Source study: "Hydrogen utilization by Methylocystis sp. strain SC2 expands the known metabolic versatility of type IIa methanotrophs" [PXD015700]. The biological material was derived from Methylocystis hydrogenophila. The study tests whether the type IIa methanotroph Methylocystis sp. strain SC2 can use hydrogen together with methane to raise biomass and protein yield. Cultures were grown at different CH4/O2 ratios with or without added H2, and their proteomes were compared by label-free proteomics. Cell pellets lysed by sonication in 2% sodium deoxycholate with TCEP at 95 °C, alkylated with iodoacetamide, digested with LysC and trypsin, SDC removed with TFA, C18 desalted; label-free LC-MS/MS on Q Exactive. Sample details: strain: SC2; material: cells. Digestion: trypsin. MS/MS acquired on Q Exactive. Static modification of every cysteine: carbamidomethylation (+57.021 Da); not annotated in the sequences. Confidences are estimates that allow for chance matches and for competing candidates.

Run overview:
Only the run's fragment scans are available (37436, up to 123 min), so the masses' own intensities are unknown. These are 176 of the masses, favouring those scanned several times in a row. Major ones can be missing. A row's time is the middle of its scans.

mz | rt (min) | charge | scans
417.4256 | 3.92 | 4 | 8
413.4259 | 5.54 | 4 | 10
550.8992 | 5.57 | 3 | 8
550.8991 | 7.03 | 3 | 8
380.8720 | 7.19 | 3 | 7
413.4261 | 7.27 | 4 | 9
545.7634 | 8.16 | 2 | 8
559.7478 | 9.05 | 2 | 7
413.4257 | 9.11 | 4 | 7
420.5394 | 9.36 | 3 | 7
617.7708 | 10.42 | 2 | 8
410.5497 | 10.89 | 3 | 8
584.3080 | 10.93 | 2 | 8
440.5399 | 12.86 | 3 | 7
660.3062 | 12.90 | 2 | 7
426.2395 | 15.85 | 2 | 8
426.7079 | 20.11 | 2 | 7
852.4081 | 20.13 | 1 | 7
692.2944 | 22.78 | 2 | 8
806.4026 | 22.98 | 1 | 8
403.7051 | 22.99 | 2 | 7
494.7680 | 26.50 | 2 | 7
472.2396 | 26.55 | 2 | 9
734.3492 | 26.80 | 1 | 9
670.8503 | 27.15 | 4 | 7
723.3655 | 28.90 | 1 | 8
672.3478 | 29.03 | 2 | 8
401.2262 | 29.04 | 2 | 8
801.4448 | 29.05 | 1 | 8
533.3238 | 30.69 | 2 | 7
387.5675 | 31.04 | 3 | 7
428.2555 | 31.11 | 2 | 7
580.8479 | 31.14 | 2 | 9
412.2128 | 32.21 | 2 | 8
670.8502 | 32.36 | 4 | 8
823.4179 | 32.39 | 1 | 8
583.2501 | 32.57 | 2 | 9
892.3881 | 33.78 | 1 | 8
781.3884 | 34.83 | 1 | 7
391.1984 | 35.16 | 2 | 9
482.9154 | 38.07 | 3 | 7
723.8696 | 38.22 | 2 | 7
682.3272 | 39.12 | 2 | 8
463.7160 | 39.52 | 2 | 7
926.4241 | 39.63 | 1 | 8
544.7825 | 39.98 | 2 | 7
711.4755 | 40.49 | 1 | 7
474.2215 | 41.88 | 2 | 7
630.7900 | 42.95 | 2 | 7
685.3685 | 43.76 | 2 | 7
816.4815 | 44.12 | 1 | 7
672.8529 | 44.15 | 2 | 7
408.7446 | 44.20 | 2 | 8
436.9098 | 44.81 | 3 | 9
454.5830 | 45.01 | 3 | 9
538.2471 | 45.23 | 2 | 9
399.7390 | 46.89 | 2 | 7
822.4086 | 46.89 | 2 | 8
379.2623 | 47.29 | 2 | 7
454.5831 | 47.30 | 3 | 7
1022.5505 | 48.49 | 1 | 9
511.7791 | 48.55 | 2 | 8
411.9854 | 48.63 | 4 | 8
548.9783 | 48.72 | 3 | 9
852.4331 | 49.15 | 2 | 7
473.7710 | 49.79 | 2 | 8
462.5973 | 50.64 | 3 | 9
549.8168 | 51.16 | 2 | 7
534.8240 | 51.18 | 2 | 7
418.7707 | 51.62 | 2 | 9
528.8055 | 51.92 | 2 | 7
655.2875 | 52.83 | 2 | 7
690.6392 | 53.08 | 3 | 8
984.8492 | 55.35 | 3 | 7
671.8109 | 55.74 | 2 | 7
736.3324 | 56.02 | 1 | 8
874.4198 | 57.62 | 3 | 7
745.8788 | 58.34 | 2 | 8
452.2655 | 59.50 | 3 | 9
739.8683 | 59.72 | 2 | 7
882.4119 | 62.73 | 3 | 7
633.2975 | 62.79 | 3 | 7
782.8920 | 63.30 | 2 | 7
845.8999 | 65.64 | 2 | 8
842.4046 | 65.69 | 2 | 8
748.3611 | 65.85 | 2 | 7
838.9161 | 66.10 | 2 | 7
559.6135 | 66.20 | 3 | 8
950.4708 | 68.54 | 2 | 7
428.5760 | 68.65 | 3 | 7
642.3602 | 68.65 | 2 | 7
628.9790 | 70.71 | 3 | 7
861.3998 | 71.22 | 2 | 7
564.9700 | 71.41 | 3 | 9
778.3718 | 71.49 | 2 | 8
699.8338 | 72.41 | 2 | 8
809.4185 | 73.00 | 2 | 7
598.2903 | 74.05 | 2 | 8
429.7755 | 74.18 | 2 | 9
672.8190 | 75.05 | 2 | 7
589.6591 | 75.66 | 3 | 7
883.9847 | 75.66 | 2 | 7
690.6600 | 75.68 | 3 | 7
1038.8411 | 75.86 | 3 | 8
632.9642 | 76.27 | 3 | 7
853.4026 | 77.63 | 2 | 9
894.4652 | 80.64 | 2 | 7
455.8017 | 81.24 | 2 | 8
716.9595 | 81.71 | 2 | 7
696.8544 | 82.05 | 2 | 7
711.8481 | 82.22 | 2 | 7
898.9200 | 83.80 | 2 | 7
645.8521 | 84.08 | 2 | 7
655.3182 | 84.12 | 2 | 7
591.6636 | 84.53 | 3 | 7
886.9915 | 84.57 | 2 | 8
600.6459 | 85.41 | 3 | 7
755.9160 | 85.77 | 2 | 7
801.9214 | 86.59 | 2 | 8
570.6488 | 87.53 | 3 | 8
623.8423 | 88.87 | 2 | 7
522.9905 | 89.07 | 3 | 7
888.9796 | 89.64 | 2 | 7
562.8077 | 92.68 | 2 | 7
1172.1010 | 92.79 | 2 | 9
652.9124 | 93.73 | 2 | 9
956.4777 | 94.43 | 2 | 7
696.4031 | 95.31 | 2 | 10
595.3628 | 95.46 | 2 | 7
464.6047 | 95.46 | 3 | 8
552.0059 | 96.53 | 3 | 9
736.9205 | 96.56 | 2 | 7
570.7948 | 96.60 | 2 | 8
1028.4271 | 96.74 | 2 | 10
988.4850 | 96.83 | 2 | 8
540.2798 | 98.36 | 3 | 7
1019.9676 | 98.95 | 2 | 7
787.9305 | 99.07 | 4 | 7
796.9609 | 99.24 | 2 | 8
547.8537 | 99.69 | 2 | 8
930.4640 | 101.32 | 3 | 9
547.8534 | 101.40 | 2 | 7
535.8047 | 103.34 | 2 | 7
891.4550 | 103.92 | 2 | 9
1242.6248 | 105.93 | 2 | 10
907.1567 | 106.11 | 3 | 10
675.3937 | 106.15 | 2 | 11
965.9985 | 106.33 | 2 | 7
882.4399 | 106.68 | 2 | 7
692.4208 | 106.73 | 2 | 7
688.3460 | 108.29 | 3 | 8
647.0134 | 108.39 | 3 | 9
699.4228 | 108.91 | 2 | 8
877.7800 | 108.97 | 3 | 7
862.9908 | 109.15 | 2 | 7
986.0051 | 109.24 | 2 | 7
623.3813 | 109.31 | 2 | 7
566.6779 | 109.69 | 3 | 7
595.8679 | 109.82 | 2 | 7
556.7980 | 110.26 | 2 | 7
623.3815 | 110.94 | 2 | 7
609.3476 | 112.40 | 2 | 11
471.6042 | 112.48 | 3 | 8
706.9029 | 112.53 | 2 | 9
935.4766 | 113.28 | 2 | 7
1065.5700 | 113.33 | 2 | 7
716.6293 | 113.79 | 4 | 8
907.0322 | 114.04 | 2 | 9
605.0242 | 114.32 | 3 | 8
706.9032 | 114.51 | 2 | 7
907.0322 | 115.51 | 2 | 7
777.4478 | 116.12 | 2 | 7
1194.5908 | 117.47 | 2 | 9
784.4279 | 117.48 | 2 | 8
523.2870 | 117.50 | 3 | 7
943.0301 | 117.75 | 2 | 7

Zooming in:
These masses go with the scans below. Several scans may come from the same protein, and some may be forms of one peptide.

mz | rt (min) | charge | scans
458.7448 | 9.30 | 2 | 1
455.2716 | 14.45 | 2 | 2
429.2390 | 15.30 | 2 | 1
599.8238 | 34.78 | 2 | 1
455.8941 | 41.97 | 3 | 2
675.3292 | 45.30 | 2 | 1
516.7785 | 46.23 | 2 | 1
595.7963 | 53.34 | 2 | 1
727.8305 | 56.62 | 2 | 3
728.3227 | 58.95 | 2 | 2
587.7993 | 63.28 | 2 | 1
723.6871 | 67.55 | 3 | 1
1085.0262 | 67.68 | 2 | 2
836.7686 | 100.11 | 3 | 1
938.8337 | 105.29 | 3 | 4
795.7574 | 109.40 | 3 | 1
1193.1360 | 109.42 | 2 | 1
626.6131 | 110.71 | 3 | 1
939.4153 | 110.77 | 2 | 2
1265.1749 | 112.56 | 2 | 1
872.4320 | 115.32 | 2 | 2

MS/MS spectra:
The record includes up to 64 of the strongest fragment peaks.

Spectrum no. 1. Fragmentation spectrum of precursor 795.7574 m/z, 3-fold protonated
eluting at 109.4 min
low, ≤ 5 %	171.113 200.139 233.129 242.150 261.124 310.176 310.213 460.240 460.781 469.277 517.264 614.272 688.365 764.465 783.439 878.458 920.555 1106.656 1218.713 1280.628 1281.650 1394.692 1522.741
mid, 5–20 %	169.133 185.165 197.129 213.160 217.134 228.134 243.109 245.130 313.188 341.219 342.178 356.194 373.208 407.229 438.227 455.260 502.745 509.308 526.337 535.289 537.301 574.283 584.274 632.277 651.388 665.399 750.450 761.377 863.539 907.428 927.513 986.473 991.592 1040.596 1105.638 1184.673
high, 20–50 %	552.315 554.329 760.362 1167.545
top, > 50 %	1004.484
Putative IDs:
1. VLQNVPVIGANIYPFWGGSPEK | 0.99
From: Endo-1,3-beta-glucanase btgC (EHO51_10735, A0A3G8M5M9, Methylocystis rosea)
Matched peaks: 1004.484 [y9] | 1167.545 [y10] | 554.329 [b5] | 552.315 [internal PVIGAN] | 760.362 [y7] | 574.283 [y6] | 455.260 [b4] | 356.194 [internal LQN] | 502.745 [y9^2] | 907.428 [y8] | 243.109 [internal QN] | 373.208 [y3] | 750.450 [b7] | 1105.638 [b11] | 185.165 [a2] | 197.129 [internal VP] | 245.130 [internal PF] | 526.337 [a5] | 228.134 [internal NI] | 537.301 [b5-NH3] | 584.274 [y10^2] | 341.219 [b3] | 863.539 [b8] | 169.133 [internal VP-CO] | 342.178 [internal QNV] | 217.134 [internal PF-CO] | 213.160 [b2] | 651.388 [b6] | 991.592 [b10] | 986.473 [y9-H2O] | 517.264 [y5] | 200.139 [internal NI-CO] | 1280.628 [y11] | 460.240 [y4] | 1218.713 [b12] | 1522.741 [y14] | 920.555 [b9] | 310.213 [internal PVI] | 233.129 [internal YP-CO] | 242.150 [internal LQ] | 261.124 [internal YP] | 171.113 [internal IG]

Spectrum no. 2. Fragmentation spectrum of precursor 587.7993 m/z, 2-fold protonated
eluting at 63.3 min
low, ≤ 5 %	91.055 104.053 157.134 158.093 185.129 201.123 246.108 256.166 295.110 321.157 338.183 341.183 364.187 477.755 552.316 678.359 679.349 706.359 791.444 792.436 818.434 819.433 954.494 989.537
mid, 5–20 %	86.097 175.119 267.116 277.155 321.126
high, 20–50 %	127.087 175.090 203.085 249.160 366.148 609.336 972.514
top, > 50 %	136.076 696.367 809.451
Putative IDs:
1. AMYLSGTLYR | 0.99
From: L,D-transpeptidase (F7D13_10805, A0ABX6EKA7, Methylocystis rosea)
Matched peaks: 696.367 [y6] | 136.076 [imm Y] | 809.451 [y7] | 175.090 [a2] | 972.514 [y8] | 203.085 [b2] | 609.336 [y5] | 249.160 [internal YL-CO] | 366.148 [b3] | 86.097 [imm L/I] | 175.119 [y1] | 277.155 [internal YL] | 267.116 [internal MY-CO] | 338.183 [y2] | 104.053 [imm M] | 295.110 [internal MY] | 552.316 [y4] | 678.359 [y6-H2O] | 791.444 [y7-H2O] | 321.157 [y2-NH3] | 201.123 [internal LS] | 364.187 [internal YLS] | 158.093 [y1-NH3] | 477.755 [y8-H2O^2] | 246.108 [internal SGT]

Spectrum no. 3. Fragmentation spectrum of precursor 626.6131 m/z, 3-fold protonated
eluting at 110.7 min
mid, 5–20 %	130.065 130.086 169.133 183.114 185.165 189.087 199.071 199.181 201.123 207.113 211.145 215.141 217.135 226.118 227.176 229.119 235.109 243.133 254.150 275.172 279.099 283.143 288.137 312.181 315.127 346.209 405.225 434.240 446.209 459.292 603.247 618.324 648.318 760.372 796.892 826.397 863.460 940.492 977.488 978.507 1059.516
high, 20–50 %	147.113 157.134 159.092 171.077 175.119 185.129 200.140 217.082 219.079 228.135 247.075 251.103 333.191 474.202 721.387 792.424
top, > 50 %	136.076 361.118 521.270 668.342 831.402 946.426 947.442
Putative IDs:
1. DMNIESEIDYFSTWK | 0.99
From: Endo-1,3-beta-glucanase btgC (EHO51_10735, A0A3G8M5M9, Methylocystis rosea)
Matched peaks: 136.076 [imm Y] | 946.426 [y7] | 668.342 [y5] | 521.270 [y4] | 361.118 [b3] | 831.402 [y6] | 219.079 [a2] | 333.191 [y2] | 171.077 [internal ST-H2O] | 247.075 [b2] | 159.092 [imm W] | 474.202 [b4] | 200.140 [internal NI-CO] | 228.135 [internal NI] | 251.103 [internal DY-CO] | 147.113 [y1] | 217.082 [internal ES] | 434.240 [y3] | 201.123 [internal ID-CO] | 207.113 [internal FS-CO] | 603.247 [b5] | 1059.516 [y8] | 446.209 [a4] | 199.071 [internal ES-H2O] | 229.119 [internal ID] | 235.109 [internal FS] | 288.137 [internal TW] | 243.133 [internal IE] | 189.087 [internal ST] | 130.086 [y1-NH3] | 279.099 [internal DY] | 215.141 [internal IE-CO]

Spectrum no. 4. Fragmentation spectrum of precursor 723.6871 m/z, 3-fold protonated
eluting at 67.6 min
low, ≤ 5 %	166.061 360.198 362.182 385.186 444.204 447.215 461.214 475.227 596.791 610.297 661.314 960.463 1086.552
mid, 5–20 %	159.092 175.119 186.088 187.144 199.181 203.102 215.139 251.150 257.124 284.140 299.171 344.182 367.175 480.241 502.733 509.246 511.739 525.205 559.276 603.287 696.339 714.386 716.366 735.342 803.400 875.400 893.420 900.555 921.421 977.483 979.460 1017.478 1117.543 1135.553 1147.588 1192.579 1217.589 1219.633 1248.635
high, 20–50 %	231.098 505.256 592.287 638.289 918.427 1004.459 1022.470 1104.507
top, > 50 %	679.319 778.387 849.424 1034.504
Putative IDs:
1. IHGSNEPWTIGQAVSSGCIR | 0.99
From: L,D-transpeptidase (F7D13_10805, A0ABX6EKA7, Methylocystis rosea)
Matched peaks: 679.319 [y6] | 778.387 [y7] | 1034.504 [y10] | 849.424 [y8] | 638.289 [b6] | 1004.459 [b9-H2O] | 592.287 [y5] | 1022.470 [b9] | 505.256 [y4] | 977.483 [y9] | 921.421 [b8] | 511.739 [b9^2] | 696.339 [b13^2] | 502.733 [b9-H2O^2] | 1147.588 [y11] | 251.150 [b2] | 186.088 [internal GQ] | 1135.553 [b10] | 257.124 [internal GQA] | 559.276 [b10-H2O^2] | 159.092 [imm W] | 187.144 [internal TI-CO] | 1017.478 [y10-NH3] | 175.119 [y1] | 893.420 [a8] | 1192.579 [b11] | 735.342 [b7] | 284.140 [internal PW] | 299.171 [internal IGQ] | 1117.543 [b10-H2O] | 215.139 [internal TI] | 367.175 [internal PWT-H2O] | 1248.635 [y12] | 480.241 [y9-H2O^2] | 509.246 [b5] | 661.314 [y6-H2O] | 960.463 [y9-NH3] | 596.791 [b11^2] | 385.186 [internal PWT] | 610.297 [a6] | 461.214 [b8^2]

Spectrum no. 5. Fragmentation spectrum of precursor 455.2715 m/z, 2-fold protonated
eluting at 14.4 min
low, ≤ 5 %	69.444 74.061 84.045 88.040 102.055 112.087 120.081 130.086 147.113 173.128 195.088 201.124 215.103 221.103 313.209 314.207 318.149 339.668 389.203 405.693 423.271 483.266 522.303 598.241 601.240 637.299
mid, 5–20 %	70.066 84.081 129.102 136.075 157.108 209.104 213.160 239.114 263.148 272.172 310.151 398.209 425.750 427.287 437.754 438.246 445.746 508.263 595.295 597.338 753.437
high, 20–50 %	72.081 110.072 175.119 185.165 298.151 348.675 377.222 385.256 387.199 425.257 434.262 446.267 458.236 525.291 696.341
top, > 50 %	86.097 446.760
Putative IDs:
1. RRPDLPR | 0.95
From: L,D-transpeptidase (F7D13_10805, A0ABX6EKA7, Methylocystis rosea)
Matched peaks: 446.760 [p-NH3^2] | 86.097 [imm L/I] | 385.256 [y3] | 175.119 [y1] | 377.222 [y6^2] | 525.291 [b4] | 446.267 [p-H2O^2] | 70.066 [imm P] | 157.108 [y1-H2O] | 508.263 [b4-NH3] | 597.338 [y5] | 272.172 [y2] | 753.437 [y6] | 263.148 [b4^2] | 313.209 [b2] | 112.087 [imm R-NH3] | 88.040 [imm D]
Another precursor seems to contribute: LVTHAPDR (2+, m/z 454.75): 213.160 [b2] | 314.207 [b3] | 387.199 [y3] | 458.236 [y4] | 522.303 [b5] | 595.295 [y5] | 696.341 [y6]

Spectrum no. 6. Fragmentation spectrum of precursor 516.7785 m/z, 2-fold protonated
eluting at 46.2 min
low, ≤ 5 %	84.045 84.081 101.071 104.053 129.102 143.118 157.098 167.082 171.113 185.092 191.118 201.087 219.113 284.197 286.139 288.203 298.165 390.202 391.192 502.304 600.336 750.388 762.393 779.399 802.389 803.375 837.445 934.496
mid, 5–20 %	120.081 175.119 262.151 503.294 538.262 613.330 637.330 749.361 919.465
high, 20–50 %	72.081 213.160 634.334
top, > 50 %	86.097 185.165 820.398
Putative IDs:
1. IVADMNTLR | 0.99
From: Endo-1,3-beta-glucanase btgC (EHO51_10735, A0A3G8M5M9, Methylocystis rosea)
Matched peaks: 820.398 [y7] | 86.097 [imm L/I] | 185.165 [a2] | 213.160 [b2] | 72.081 [imm V] | 634.334 [y5] | 919.465 [y8] | 749.361 [y6] | 175.119 [y1] | 503.294 [y4] | 171.113 [internal VA] | 143.118 [internal VA-CO] | 803.375 [y7-NH3] | 802.389 [y7-H2O] | 286.139 [internal VAD] | 284.197 [b3] | 104.053 [imm M] | 288.203 [y2]

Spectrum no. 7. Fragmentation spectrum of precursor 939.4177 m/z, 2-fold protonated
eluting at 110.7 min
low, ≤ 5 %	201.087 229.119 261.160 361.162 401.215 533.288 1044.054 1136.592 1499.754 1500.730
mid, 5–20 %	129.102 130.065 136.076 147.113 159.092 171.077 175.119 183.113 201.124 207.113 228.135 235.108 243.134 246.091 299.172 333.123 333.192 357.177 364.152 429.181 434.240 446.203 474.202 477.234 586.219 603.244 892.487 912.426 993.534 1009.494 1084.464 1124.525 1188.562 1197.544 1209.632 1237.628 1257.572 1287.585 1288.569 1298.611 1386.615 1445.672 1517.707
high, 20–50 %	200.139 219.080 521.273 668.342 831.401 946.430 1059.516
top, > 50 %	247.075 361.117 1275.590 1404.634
Same neutral mass as scan 3, in a different charge state and at about the same time. Shared peaks include that scan's y1, y2, y3, y4, y5, y6, y7 and y8.
Putative IDs:
1. DMNIESEIDYFSTWK | 0.99
From: Endo-1,3-beta-glucanase btgC (EHO51_10735, A0A3G8M5M9, Methylocystis rosea)
Matched peaks: 361.117 [b3] | 1404.634 [y11] | 1275.590 [y10] | 247.075 [b2] | 219.080 [a2] | 1059.516 [y8] | 946.430 [y7] | 200.139 [internal NI-CO] | 521.273 [y4] | 831.401 [y6] | 668.342 [y5] | 1188.562 [y9] | 474.202 [b4] | 228.135 [internal NI] | 1386.615 [y11-H2O] | 159.092 [imm W] | 136.076 [imm Y] | 1517.707 [y12] | 446.203 [a4] | 434.240 [y3] | 333.192 [y2] | 235.108 [internal FS] | 147.113 [y1] | 129.102 [y1-H2O] | 246.091 [internal MN] | 603.244 [b5] | 357.177 [internal NIE] | 243.134 [internal IE] | 207.113 [internal FS-CO] | 333.123 [a3] | 201.124 [internal ID-CO] | 1257.572 [y10-H2O] | 586.219 [b5-NH3] | 229.119 [internal ID]

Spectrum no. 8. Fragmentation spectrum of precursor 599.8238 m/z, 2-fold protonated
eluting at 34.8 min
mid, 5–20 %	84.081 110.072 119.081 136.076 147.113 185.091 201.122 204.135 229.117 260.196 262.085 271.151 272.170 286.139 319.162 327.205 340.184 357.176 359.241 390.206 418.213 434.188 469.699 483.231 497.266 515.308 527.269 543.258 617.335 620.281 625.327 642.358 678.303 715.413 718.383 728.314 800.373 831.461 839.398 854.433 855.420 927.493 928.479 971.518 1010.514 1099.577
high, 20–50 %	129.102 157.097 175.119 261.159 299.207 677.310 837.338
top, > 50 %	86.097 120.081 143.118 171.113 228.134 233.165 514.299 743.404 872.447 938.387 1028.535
Putative IDs:
1. GGRPDLAGDALR with an M+1 precursor | 0.30
2. none of these | 0.70
From: Alpha/beta hydrolase (EHO51_02265, A0A3G8M1U8, Methylocystis rosea), if the peptide is right
Matched peaks: 86.097 [imm L/I] | 175.119 [y1] | 839.398 [b9] | 359.241 [y3] | 927.493 [y9] | 483.231 [b5] | 715.413 [y7] | 271.151 [b3]

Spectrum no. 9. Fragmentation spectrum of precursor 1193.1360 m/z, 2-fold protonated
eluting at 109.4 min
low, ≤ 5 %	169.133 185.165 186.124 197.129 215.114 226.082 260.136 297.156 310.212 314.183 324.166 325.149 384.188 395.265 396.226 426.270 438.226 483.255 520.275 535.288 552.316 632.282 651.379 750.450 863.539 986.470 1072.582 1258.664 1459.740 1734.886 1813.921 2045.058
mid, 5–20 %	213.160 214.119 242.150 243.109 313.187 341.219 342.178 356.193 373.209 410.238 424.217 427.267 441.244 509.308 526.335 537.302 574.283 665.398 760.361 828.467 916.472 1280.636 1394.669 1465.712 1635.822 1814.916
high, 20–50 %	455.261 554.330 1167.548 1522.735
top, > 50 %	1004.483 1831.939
Same neutral mass as scan 1, in a different charge state and at about the same time. The peaks in common include scan 1's b8, y3, y6, y7, y9, y10, y11 and y14.
Putative IDs:
1. VLQNVPVIGANIYPFWGGSPEK | 0.99
From: Endo-1,3-beta-glucanase btgC (EHO51_10735, A0A3G8M5M9, Methylocystis rosea)
Matched peaks: 1831.939 [y17] | 1004.483 [y9] | 554.330 [b5] | 455.261 [b4] | 1522.735 [y14] | 1167.548 [y10] | 243.109 [internal QN] | 1635.822 [y15] | 526.335 [a5] | 342.178 [internal QNV] | 537.302 [b5-NH3] | 341.219 [b3] | 574.283 [y6] | 1394.669 [y12] | 427.267 [a4] | 356.193 [internal LQN] | 373.209 [y3] | 760.361 [y7] | 916.472 [y17^2] | 214.119 [internal NV] | 1280.636 [y11] | 410.238 [internal NVPV] | 1465.712 [y13] | 213.160 [b2] | 1814.916 [y17-NH3] | 242.150 [internal LQ] | 651.379 [b6] | 185.165 [a2] | 863.539 [b8] | 197.129 [internal VP] | 552.316 [internal PVIGAN] | 310.212 [internal PVI] | 986.470 [y9-H2O] | 186.124 [internal NV-CO] | 632.282 [internal PFWGGS] | 1734.886 [y16] | 1813.921 [y17-H2O] | 169.133 [internal VP-CO] | 750.450 [b7] | 2045.058 [y19] | 215.114 [internal QN-CO]

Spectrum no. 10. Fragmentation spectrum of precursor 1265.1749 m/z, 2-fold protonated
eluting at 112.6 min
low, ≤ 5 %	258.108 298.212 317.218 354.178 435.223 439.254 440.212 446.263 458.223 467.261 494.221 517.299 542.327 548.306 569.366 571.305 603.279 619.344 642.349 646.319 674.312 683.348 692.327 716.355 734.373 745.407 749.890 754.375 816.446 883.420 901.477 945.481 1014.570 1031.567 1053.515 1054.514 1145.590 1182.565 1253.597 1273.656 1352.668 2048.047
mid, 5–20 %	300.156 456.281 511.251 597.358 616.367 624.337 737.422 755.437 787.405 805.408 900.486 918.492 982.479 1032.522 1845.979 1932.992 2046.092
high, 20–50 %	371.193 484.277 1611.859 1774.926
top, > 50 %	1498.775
Putative IDs: not identified

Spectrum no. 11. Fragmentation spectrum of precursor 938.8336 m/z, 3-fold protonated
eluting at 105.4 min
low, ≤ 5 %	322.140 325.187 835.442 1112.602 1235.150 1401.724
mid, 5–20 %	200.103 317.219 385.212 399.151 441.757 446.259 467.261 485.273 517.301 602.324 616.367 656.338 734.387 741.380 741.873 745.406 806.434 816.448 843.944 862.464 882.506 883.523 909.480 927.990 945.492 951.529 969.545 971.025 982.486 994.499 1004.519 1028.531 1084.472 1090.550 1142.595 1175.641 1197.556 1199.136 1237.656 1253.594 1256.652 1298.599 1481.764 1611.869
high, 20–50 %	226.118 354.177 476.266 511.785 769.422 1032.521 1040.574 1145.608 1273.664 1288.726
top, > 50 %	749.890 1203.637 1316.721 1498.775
Putative IDs:
1. E[+14.0157]RGEIAVISAYLPQQLSEAEVAEAVK | 0.30
2. ERGE[+14.0157]IAVISAYLPQQLSEAEVAEAVK | 0.30
3. ER[+14.0157]GEIAVISAYLPQQLSEAEVAEAVK | 0.20
4. none of these | 0.20
The peaks do not settle the modification site.
From: GatB/YqeY domain-containing protein (F7D13_01865, A0ABX6EDB2, Methylocystis rosea), if the peptide is right
Matched peaks, assuming the first: 1498.775 [y14] | 1316.721 [b12] | 1203.637 [b11] | 749.890 [y14^2] | 1040.574 [b10] | 1032.521 [y10] | 769.422 [b7] | 511.785 [b10-H2O^2] | 476.266 [b9-H2O^2] | 354.177 [internal PQQ] | 1288.726 [a12] | 226.118 [internal PQ] | 1145.608 [y11] | 1273.664 [y12] | 882.506 [b8] | 816.448 [y8] | 741.380 [y14-NH3^2] | 467.261 [internal LPQQ] | 945.492 [y9] | 485.273 [b9^2] | 441.757 [b8^2] | 517.301 [y5] | 951.529 [b9-H2O] | 745.406 [y7] | 806.434 [y15^2] | 1175.641 [a11] | 1611.869 [y15] | 385.212 [b7^2] | 969.545 [b9] | 602.324 [b11^2] | 317.219 [y3] | 616.367 [y6] | 446.259 [y4] | 322.140 [internal SAY] | 1401.724 [y13]

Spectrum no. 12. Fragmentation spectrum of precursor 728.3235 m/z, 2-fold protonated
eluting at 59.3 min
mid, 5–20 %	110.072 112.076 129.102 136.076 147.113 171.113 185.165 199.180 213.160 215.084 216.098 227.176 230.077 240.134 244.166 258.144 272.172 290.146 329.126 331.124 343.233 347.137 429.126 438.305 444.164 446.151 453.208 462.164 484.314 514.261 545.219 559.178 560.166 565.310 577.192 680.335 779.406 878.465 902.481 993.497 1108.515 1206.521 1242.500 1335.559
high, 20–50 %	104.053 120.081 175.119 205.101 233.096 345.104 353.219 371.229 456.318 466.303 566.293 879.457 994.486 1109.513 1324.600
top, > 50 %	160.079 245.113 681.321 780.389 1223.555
Putative IDs:
1. MTNDDVVDLYN[+0.9840]R | 0.99
From: L,D-transpeptidase (F7D13_10805, A0ABX6EKA7, Methylocystis rosea)
Matched peaks: 780.389 [y6] | 681.321 [y5] | 1223.555 [y10] | 205.101 [a2] | 175.119 [y1] | 994.486 [y8] | 1109.513 [y9] | 879.457 [y7] | 566.293 [y4] | 104.053 [imm M] | 233.096 [b2] | 345.104 [internal NDD] | 1324.600 [y11] | 230.077 [internal ND] | 453.208 [y3] | 136.076 [imm Y] | 446.151 [internal TNDD] | 577.192 [b5] | 331.124 [internal TND] | 216.098 [internal TN] | 290.146 [y2] | 215.084 [b2-H2O] | 329.126 [b3-H2O] | 462.164 [b4] | 560.166 [b5-NH3] | 1206.521 [y10-NH3] | 559.178 [b5-H2O] | 347.137 [b3]

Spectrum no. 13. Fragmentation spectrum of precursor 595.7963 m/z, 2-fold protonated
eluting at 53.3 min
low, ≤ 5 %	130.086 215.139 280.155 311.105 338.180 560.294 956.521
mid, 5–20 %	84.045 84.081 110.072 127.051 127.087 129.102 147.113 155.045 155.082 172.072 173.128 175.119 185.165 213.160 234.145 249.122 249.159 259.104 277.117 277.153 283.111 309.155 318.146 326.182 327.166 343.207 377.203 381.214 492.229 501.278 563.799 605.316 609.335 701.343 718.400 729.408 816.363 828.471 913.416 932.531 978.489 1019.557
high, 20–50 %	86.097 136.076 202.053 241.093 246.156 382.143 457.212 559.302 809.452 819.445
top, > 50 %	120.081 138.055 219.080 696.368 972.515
Compared with scan 2, the neutral mass is about 15.99 Da heavier. Shared peaks include that scan's y1, y2, y5, y6, y7 and y8. Moved by the same mass: that scan's b2 to 219.080, b3 to 382.143.
Putative IDs:
1. AM[+15.9949]YLSGTLYR | 0.99
From: L,D-transpeptidase (F7D13_10805, A0ABX6EKA7, Methylocystis rosea)
Matched peaks: 972.515 [y8] | 696.368 [y6] | 219.080 [b2] | 86.097 [imm L/I] | 809.452 [y7] | 136.076 [imm Y] | 382.143 [b3] | 609.335 [y5] | 175.119 [y1] | 155.082 [b2-CH4SO] | 563.799 [p-CH4SO^2] | 318.146 [b3-CH4SO] | 338.180 [y2]

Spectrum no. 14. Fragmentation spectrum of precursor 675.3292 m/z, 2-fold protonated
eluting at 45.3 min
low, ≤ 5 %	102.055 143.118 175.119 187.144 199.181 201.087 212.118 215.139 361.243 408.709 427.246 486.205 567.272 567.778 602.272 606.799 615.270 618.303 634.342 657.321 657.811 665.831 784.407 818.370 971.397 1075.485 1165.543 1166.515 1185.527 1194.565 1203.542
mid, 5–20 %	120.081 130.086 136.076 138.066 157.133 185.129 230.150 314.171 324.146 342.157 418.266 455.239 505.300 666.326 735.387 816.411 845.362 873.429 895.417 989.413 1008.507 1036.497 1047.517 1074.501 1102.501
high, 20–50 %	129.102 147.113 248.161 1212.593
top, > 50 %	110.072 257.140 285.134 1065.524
Putative IDs:
1. HFGLCSE[+14.0157]SGLTK | 0.70
2. none of these | 0.30
From: Endo-1,3-beta-glucanase btgC (EHO51_10735, A0A3G8M5M9, Methylocystis rosea), if the peptide is right
Matched peaks: 110.072 [imm H] | 285.134 [b2] | 1065.524 [y10] | 257.140 [a2] | 1212.593 [y11] | 248.161 [y2] | 129.102 [y1-H2O] | 147.113 [y1] | 666.326 [p-H2O^2] | 895.417 [y8] | 989.413 [b9] | 1102.501 [b10] | 505.300 [y5] | 130.086 [y1-NH3] | 455.239 [b4] | 735.387 [y7] | 120.081 [imm F] | 324.146 [b3-H2O] | 418.266 [y4] | 230.150 [y2-H2O] | 1047.517 [y10-H2O] | 342.157 [b3] | 1074.501 [a10] | 845.362 [b7] | 1008.507 [y9] | 1203.542 [b11] | 427.246 [a4] | 615.270 [b5] | 486.205 [b9-H2O^2] | 606.799 [y11^2] | 1185.527 [b11-H2O] | 971.397 [b9-H2O] | 361.243 [y3] | 215.139 [internal LT] | 602.272 [b11^2] | 187.144 [internal LT-CO]

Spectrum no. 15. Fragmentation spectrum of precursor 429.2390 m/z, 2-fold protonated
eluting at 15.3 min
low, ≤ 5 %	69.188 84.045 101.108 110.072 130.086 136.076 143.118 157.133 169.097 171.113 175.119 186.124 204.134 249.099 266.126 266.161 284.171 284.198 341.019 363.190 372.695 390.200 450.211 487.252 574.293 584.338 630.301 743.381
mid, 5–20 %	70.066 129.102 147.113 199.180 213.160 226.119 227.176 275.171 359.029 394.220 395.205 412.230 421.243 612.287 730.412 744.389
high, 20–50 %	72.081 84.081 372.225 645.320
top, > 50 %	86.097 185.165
Putative IDs:
1. LVASDPQK | 0.99
From: Endo-1,3-beta-glucanase btgC (EHO51_10735, A0A3G8M5M9, Methylocystis rosea)
Matched peaks: 86.097 [imm L/I] | 185.165 [a2] | 645.320 [y6] | 372.225 [y3] | 72.081 [imm V] | 84.081 [imm K-NH3] | 213.160 [b2] | 129.102 [y1-H2O] | 275.171 [y2] | 226.119 [internal PQ] | 147.113 [y1] | 70.066 [imm P] | 744.389 [y7] | 130.086 [y1-NH3] | 171.113 [internal VA] | 101.108 [imm K] | 487.252 [y4] | 143.118 [internal VA-CO] | 372.695 [y7^2] | 84.045 [imm Q-NH3] | 284.198 [b3]

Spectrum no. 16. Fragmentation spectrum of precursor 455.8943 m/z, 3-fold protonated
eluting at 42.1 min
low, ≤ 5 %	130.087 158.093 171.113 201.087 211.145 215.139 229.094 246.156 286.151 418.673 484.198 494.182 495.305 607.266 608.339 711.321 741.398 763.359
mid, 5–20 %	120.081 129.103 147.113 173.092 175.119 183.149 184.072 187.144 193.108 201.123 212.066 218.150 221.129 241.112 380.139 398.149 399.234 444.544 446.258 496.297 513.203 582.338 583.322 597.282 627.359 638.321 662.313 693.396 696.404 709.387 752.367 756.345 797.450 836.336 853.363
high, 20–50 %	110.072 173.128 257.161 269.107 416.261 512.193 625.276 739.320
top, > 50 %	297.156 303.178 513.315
Putative IDs:
1. HMEGGLNNPLGAR | 0.99
From: a variant or close relative of L,D-transpeptidase (F7D13_10805, A0ABX6EKA7, Methylocystis rosea)
Matched peaks: 513.315 [y5] | 303.178 [y3] | 512.193 [b5] | 416.261 [y4] | 257.161 [y5^2] | 110.072 [imm H] | 625.276 [b6] | 739.320 [b7] | 269.107 [b2] | 597.282 [a6] | 175.119 [y1] | 627.359 [y6] | 853.363 [b8] | 183.149 [internal PL-CO] | 380.139 [b3-H2O] | 398.149 [b3] | 836.336 [b8-NH3] | 399.234 [y4-NH3] | 241.112 [a2] | 484.198 [a5] | 286.151 [y3-NH3] | 741.398 [y7] | 418.673 [b8-NH3^2] | 211.145 [internal PL] | 607.266 [b6-H2O] | 171.113 [internal GL] | 158.093 [y1-NH3] | 229.094 [internal NN] | 711.321 [a7] | 246.156 [y2] | 494.182 [b5-H2O]

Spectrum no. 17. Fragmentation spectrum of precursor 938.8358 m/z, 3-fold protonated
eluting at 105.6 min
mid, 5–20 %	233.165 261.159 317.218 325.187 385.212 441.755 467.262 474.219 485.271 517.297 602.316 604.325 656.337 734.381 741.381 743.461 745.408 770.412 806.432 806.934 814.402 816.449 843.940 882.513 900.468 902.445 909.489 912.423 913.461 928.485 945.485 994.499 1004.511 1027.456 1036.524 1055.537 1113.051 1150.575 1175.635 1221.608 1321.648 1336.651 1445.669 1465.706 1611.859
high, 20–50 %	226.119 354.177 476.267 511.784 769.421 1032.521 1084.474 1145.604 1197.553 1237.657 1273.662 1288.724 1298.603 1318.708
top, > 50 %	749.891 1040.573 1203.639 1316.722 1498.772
Putative IDs:
1. E[+14.0157]RGEIAVISAYLPQQLSEAEVAEAVK | 0.25
2. ERGE[+14.0157]IAVISAYLPQQLSEAEVAEAVK | 0.25
3. ER[+14.0157]GEIAVISAYLPQQLSEAEVAEAVK | 0.15
4. none of these | 0.35
The peaks do not settle the modification site.
From: GatB/YqeY domain-containing protein (F7D13_01865, A0ABX6EDB2, Methylocystis rosea), if the peptide is right
Matched peaks, assuming the first: 1498.772 [y14] | 1316.722 [b12] | 749.891 [y14^2] | 1203.639 [b11] | 1040.573 [b10] | 1032.521 [y10] | 769.421 [b7] | 476.267 [b9-H2O^2] | 1145.604 [y11] | 1288.724 [a12] | 226.119 [internal PQ] | 511.784 [b10-H2O^2] | 354.177 [internal PQQ] | 1273.662 [y12] | 602.316 [b11^2] | 816.449 [y8] | 467.262 [internal LPQQ] | 441.755 [b8^2] | 517.297 [y5] | 741.381 [y14-NH3^2] | 945.485 [y9] | 385.212 [b7^2] | 806.934 [y15^2 13C] | 317.218 [y3] | 1175.635 [a11] | 485.271 [b9^2] | 745.408 [y7] | 806.432 [y15^2] | 1611.859 [y15]

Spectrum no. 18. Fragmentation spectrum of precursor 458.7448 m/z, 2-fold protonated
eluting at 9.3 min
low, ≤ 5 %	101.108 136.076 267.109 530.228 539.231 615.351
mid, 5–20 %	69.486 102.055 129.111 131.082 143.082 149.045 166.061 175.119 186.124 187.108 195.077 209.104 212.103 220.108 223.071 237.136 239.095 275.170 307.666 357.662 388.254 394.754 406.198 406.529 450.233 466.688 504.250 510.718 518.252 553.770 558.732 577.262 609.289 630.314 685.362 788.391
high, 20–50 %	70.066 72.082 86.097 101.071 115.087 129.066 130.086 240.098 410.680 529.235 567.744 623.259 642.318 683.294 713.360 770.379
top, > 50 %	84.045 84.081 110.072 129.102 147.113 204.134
Putative IDs:
1. AGREDLAGK | 0.99
From: GatB/YqeY domain-containing protein (F7D13_01865, A0ABX6EDB2, Methylocystis rosea)
Matched peaks: 129.102 [y1-H2O] | 84.081 [imm K-NH3] | 84.045 [imm E-H2O] | 204.134 [y2] | 147.113 [y1] | 130.086 [y1-NH3] | 129.066 [b2] | 713.360 [b7] | 529.235 [b5] | 86.097 [imm L/I] | 770.379 [b8] | 642.318 [b6] | 101.071 [a2] | 102.055 [imm E] | 186.124 [y2-H2O] | 275.170 [y3] | 685.362 [a7] | 388.254 [y4] | 187.108 [y2-NH3] | 450.233 [p-NH3^2] | 101.108 [imm K]

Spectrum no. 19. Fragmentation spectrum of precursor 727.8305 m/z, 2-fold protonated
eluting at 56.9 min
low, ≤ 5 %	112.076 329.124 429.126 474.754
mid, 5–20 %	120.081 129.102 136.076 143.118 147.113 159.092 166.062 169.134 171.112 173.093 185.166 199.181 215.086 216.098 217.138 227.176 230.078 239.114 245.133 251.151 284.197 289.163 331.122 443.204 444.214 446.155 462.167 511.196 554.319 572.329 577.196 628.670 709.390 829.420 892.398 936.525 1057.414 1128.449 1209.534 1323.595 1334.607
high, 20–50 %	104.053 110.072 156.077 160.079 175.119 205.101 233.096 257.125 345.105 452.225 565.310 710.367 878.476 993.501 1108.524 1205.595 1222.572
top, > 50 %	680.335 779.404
Against scan 12, this peptide measures about 0.99 Da lighter. Shared peaks include scan 12's b2, b4, b5 and y1. Moved by the same mass: that scan's y2 to 289.163, y3 to 452.225, y4 to 565.310, y5 to 680.335, y6 to 779.404.
Putative IDs:
1. MTNDDVVDLYNR | 0.99
From: L,D-transpeptidase (F7D13_10805, A0ABX6EKA7, Methylocystis rosea)
Matched peaks: 779.404 [y6] | 680.335 [y5] | 1222.572 [y10] | 565.310 [y4] | 993.501 [y8] | 878.476 [y7] | 205.101 [a2] | 1108.524 [y9] | 104.053 [imm M] | 175.119 [y1] | 233.096 [b2] | 452.225 [y3] | 345.105 [internal NDD] | 230.078 [internal ND] | 136.076 [imm Y] | 331.122 [internal TND] | 216.098 [internal TN] | 446.155 [internal TNDD] | 289.163 [y2] | 577.196 [b5] | 215.086 [b2-H2O] | 462.167 [b4] | 329.124 [b3-H2O]

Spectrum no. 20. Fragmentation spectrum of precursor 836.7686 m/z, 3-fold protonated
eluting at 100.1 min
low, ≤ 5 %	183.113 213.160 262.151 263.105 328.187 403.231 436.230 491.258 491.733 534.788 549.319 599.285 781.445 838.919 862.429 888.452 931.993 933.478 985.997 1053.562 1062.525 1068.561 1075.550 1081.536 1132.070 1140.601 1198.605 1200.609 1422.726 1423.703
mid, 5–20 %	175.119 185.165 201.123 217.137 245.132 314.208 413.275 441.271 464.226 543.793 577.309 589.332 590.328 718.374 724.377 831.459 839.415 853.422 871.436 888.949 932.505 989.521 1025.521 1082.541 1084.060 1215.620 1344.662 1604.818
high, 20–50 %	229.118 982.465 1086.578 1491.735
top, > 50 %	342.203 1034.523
Putative IDs:
1. LDIVPGATHLFEEPGTLESVVER | 0.99
From: Alpha/beta hydrolase (EHO51_02265, A0A3G8M1U8, Methylocystis rosea)
Matched peaks: 1034.523 [y19^2] | 342.203 [b3] | 1086.578 [y10] | 229.118 [b2] | 1491.735 [y13] | 577.309 [internal PGATHL] | 718.374 [y6] | 1215.620 [y11] | 543.793 [y10^2] | 464.226 [internal PGATH] | 1344.662 [y12] | 989.521 [y9] | 589.332 [y5] | 1604.818 [y14] | 1084.060 [y20^2] | 1025.521 [y19-H2O^2] | 413.275 [a4] | 175.119 [y1] | 314.208 [a3] | 441.271 [b4] | 201.123 [a2] | 831.459 [y7] | 185.165 [internal IV-CO] | 871.436 [y15^2] | 932.505 [y8] | 328.187 [internal DIV] | 862.429 [y15-H2O^2] | 1198.605 [y11-NH3] | 1422.726 [b13] | 534.788 [y10-H2O^2] | 1140.601 [y21^2] | 213.160 [internal IV] | 985.997 [y18^2] | 1075.550 [y20-NH3^2] | 403.231 [y3] | 1068.561 [y10-H2O]

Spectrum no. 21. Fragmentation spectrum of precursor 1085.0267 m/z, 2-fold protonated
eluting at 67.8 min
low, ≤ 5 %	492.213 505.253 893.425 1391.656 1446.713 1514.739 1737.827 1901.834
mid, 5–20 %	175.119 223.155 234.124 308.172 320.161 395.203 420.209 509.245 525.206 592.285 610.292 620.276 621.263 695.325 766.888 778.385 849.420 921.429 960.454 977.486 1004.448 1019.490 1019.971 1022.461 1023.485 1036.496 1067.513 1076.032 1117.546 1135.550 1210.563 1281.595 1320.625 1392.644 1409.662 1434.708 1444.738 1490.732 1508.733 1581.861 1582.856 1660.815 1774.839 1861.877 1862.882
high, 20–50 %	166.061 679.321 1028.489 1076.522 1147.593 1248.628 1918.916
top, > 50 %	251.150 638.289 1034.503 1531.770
The same neutral mass as scan 4, in a different charge state and at about the same time. The peaks in common include scan 4's y5, y6, y7, y8, y9, y10, y11 and y12.
Putative IDs:
1. IHGSNEPWTIGQAVSSGCIR | 0.99
From: L,D-transpeptidase (F7D13_10805, A0ABX6EKA7, Methylocystis rosea)
Matched peaks: 1531.770 [y14] | 1034.503 [y10] | 638.289 [b6] | 251.150 [b2] | 1918.916 [y18] | 1028.489 [y19^2] | 679.321 [y6] | 1076.522 [p-NH3^2] | 1248.628 [y12] | 1147.593 [y11] | 1135.550 [b10] | 849.420 [y8] | 1076.032 [p-H2O^2] | 308.172 [b3] | 175.119 [y1] | 1117.546 [b10-H2O] | 1022.461 [b9] | 610.292 [a6] | 1862.882 [y17 13C] | 223.155 [a2] | 509.245 [b5] | 778.385 [y7] | 1774.839 [y16] | 1490.732 [b14] | 1660.815 [y15] | 620.276 [b6-H2O] | 1004.448 [b9-H2O] | 592.285 [y5] | 1320.625 [b12] | 1019.490 [y19-H2O^2] | 1861.877 [y17] | 960.454 [y9-NH3] | 395.203 [b4] | 1434.708 [y13] | 621.263 [b6-NH3] | 1019.971 [y19-NH3^2] | 921.429 [b8] | 977.486 [y9] | 505.253 [y4] | 1391.656 [b13] | 893.425 [a8] | 1514.739 [y14-NH3] | 492.213 [b5-NH3]

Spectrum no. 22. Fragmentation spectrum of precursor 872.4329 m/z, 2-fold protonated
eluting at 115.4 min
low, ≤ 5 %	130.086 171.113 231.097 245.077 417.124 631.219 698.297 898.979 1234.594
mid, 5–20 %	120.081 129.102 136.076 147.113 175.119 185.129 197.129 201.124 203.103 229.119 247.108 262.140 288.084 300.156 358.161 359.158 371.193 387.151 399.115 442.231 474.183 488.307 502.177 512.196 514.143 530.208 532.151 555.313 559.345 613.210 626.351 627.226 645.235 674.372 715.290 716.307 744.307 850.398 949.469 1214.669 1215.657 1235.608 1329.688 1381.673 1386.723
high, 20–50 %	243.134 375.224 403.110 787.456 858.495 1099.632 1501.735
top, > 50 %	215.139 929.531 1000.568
Putative IDs: not identified

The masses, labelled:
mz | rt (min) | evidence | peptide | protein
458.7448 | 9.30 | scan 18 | AGREDLAGK | GatB/YqeY domain-containing protein (A0ABX6EDB2)
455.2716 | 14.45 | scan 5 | RRPDLPR | L,D-transpeptidase (A0ABX6EKA7)
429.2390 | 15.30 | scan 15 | LVASDPQK | Endo-1,3-beta-glucanase btgC (A0A3G8M5M9)
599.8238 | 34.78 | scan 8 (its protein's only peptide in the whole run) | GGRPDLAGDALR with an M+1 precursor (only a guess) | Alpha/beta hydrolase (A0A3G8M1U8), if the peptide is right (rests on one peptide)
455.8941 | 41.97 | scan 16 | HMEGGLNNPLGAR | a variant or close relative of L,D-transpeptidase (A0ABX6EKA7)
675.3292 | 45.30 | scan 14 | HFGLCSE[+14.0157]SGLTK (uncertain) | Endo-1,3-beta-glucanase btgC (A0A3G8M5M9), if the peptide is right
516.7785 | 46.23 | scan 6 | IVADMNTLR | Endo-1,3-beta-glucanase btgC (A0A3G8M5M9)
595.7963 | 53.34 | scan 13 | AM[+15.9949]YLSGTLYR | L,D-transpeptidase (A0ABX6EKA7)
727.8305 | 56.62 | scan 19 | MTNDDVVDLYNR | L,D-transpeptidase (A0ABX6EKA7)
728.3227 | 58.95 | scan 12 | MTNDDVVDLYN[+0.9840]R | L,D-transpeptidase (A0ABX6EKA7)
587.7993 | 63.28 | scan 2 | AMYLSGTLYR | L,D-transpeptidase (A0ABX6EKA7)
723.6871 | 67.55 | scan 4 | IHGSNEPWTIGQAVSSGCIR | L,D-transpeptidase (A0ABX6EKA7)
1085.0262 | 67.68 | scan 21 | IHGSNEPWTIGQAVSSGCIR | L,D-transpeptidase (A0ABX6EKA7)
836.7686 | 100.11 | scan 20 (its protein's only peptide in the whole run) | LDIVPGATHLFEEPGTLESVVER | Alpha/beta hydrolase (A0A3G8M1U8) (rests on one peptide)
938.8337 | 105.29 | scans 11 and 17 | E[+14.0157]RGEIAVISAYLPQQLSEAEVAEAVK (only a guess) | GatB/YqeY domain-containing protein (A0ABX6EDB2), if the peptide is right
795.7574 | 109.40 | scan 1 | VLQNVPVIGANIYPFWGGSPEK | Endo-1,3-beta-glucanase btgC (A0A3G8M5M9)
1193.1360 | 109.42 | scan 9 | VLQNVPVIGANIYPFWGGSPEK | Endo-1,3-beta-glucanase btgC (A0A3G8M5M9)
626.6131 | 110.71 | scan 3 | DMNIESEIDYFSTWK | Endo-1,3-beta-glucanase btgC (A0A3G8M5M9)
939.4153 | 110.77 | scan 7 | DMNIESEIDYFSTWK | Endo-1,3-beta-glucanase btgC (A0A3G8M5M9)
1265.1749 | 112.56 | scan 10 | unlabelled | -
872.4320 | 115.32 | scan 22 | unlabelled | -

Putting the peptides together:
- Scans 1, 3, 6, 7, 9 and 15: 4 peptides of Endo-1,3-beta-glucanase btgC (EHO51_10735, A0A3G8M5M9, Methylocystis rosea). These scans cover residues 153-161, 182-211 and 254-268 of its 318 residues. Scan 14 may belong here too.
- Scans 2, 4, 5, 12, 13, 16, 19 and 21: 5 peptides of L,D-transpeptidase (F7D13_10805, A0ABX6EKA7, Methylocystis rosea) or of its close relatives.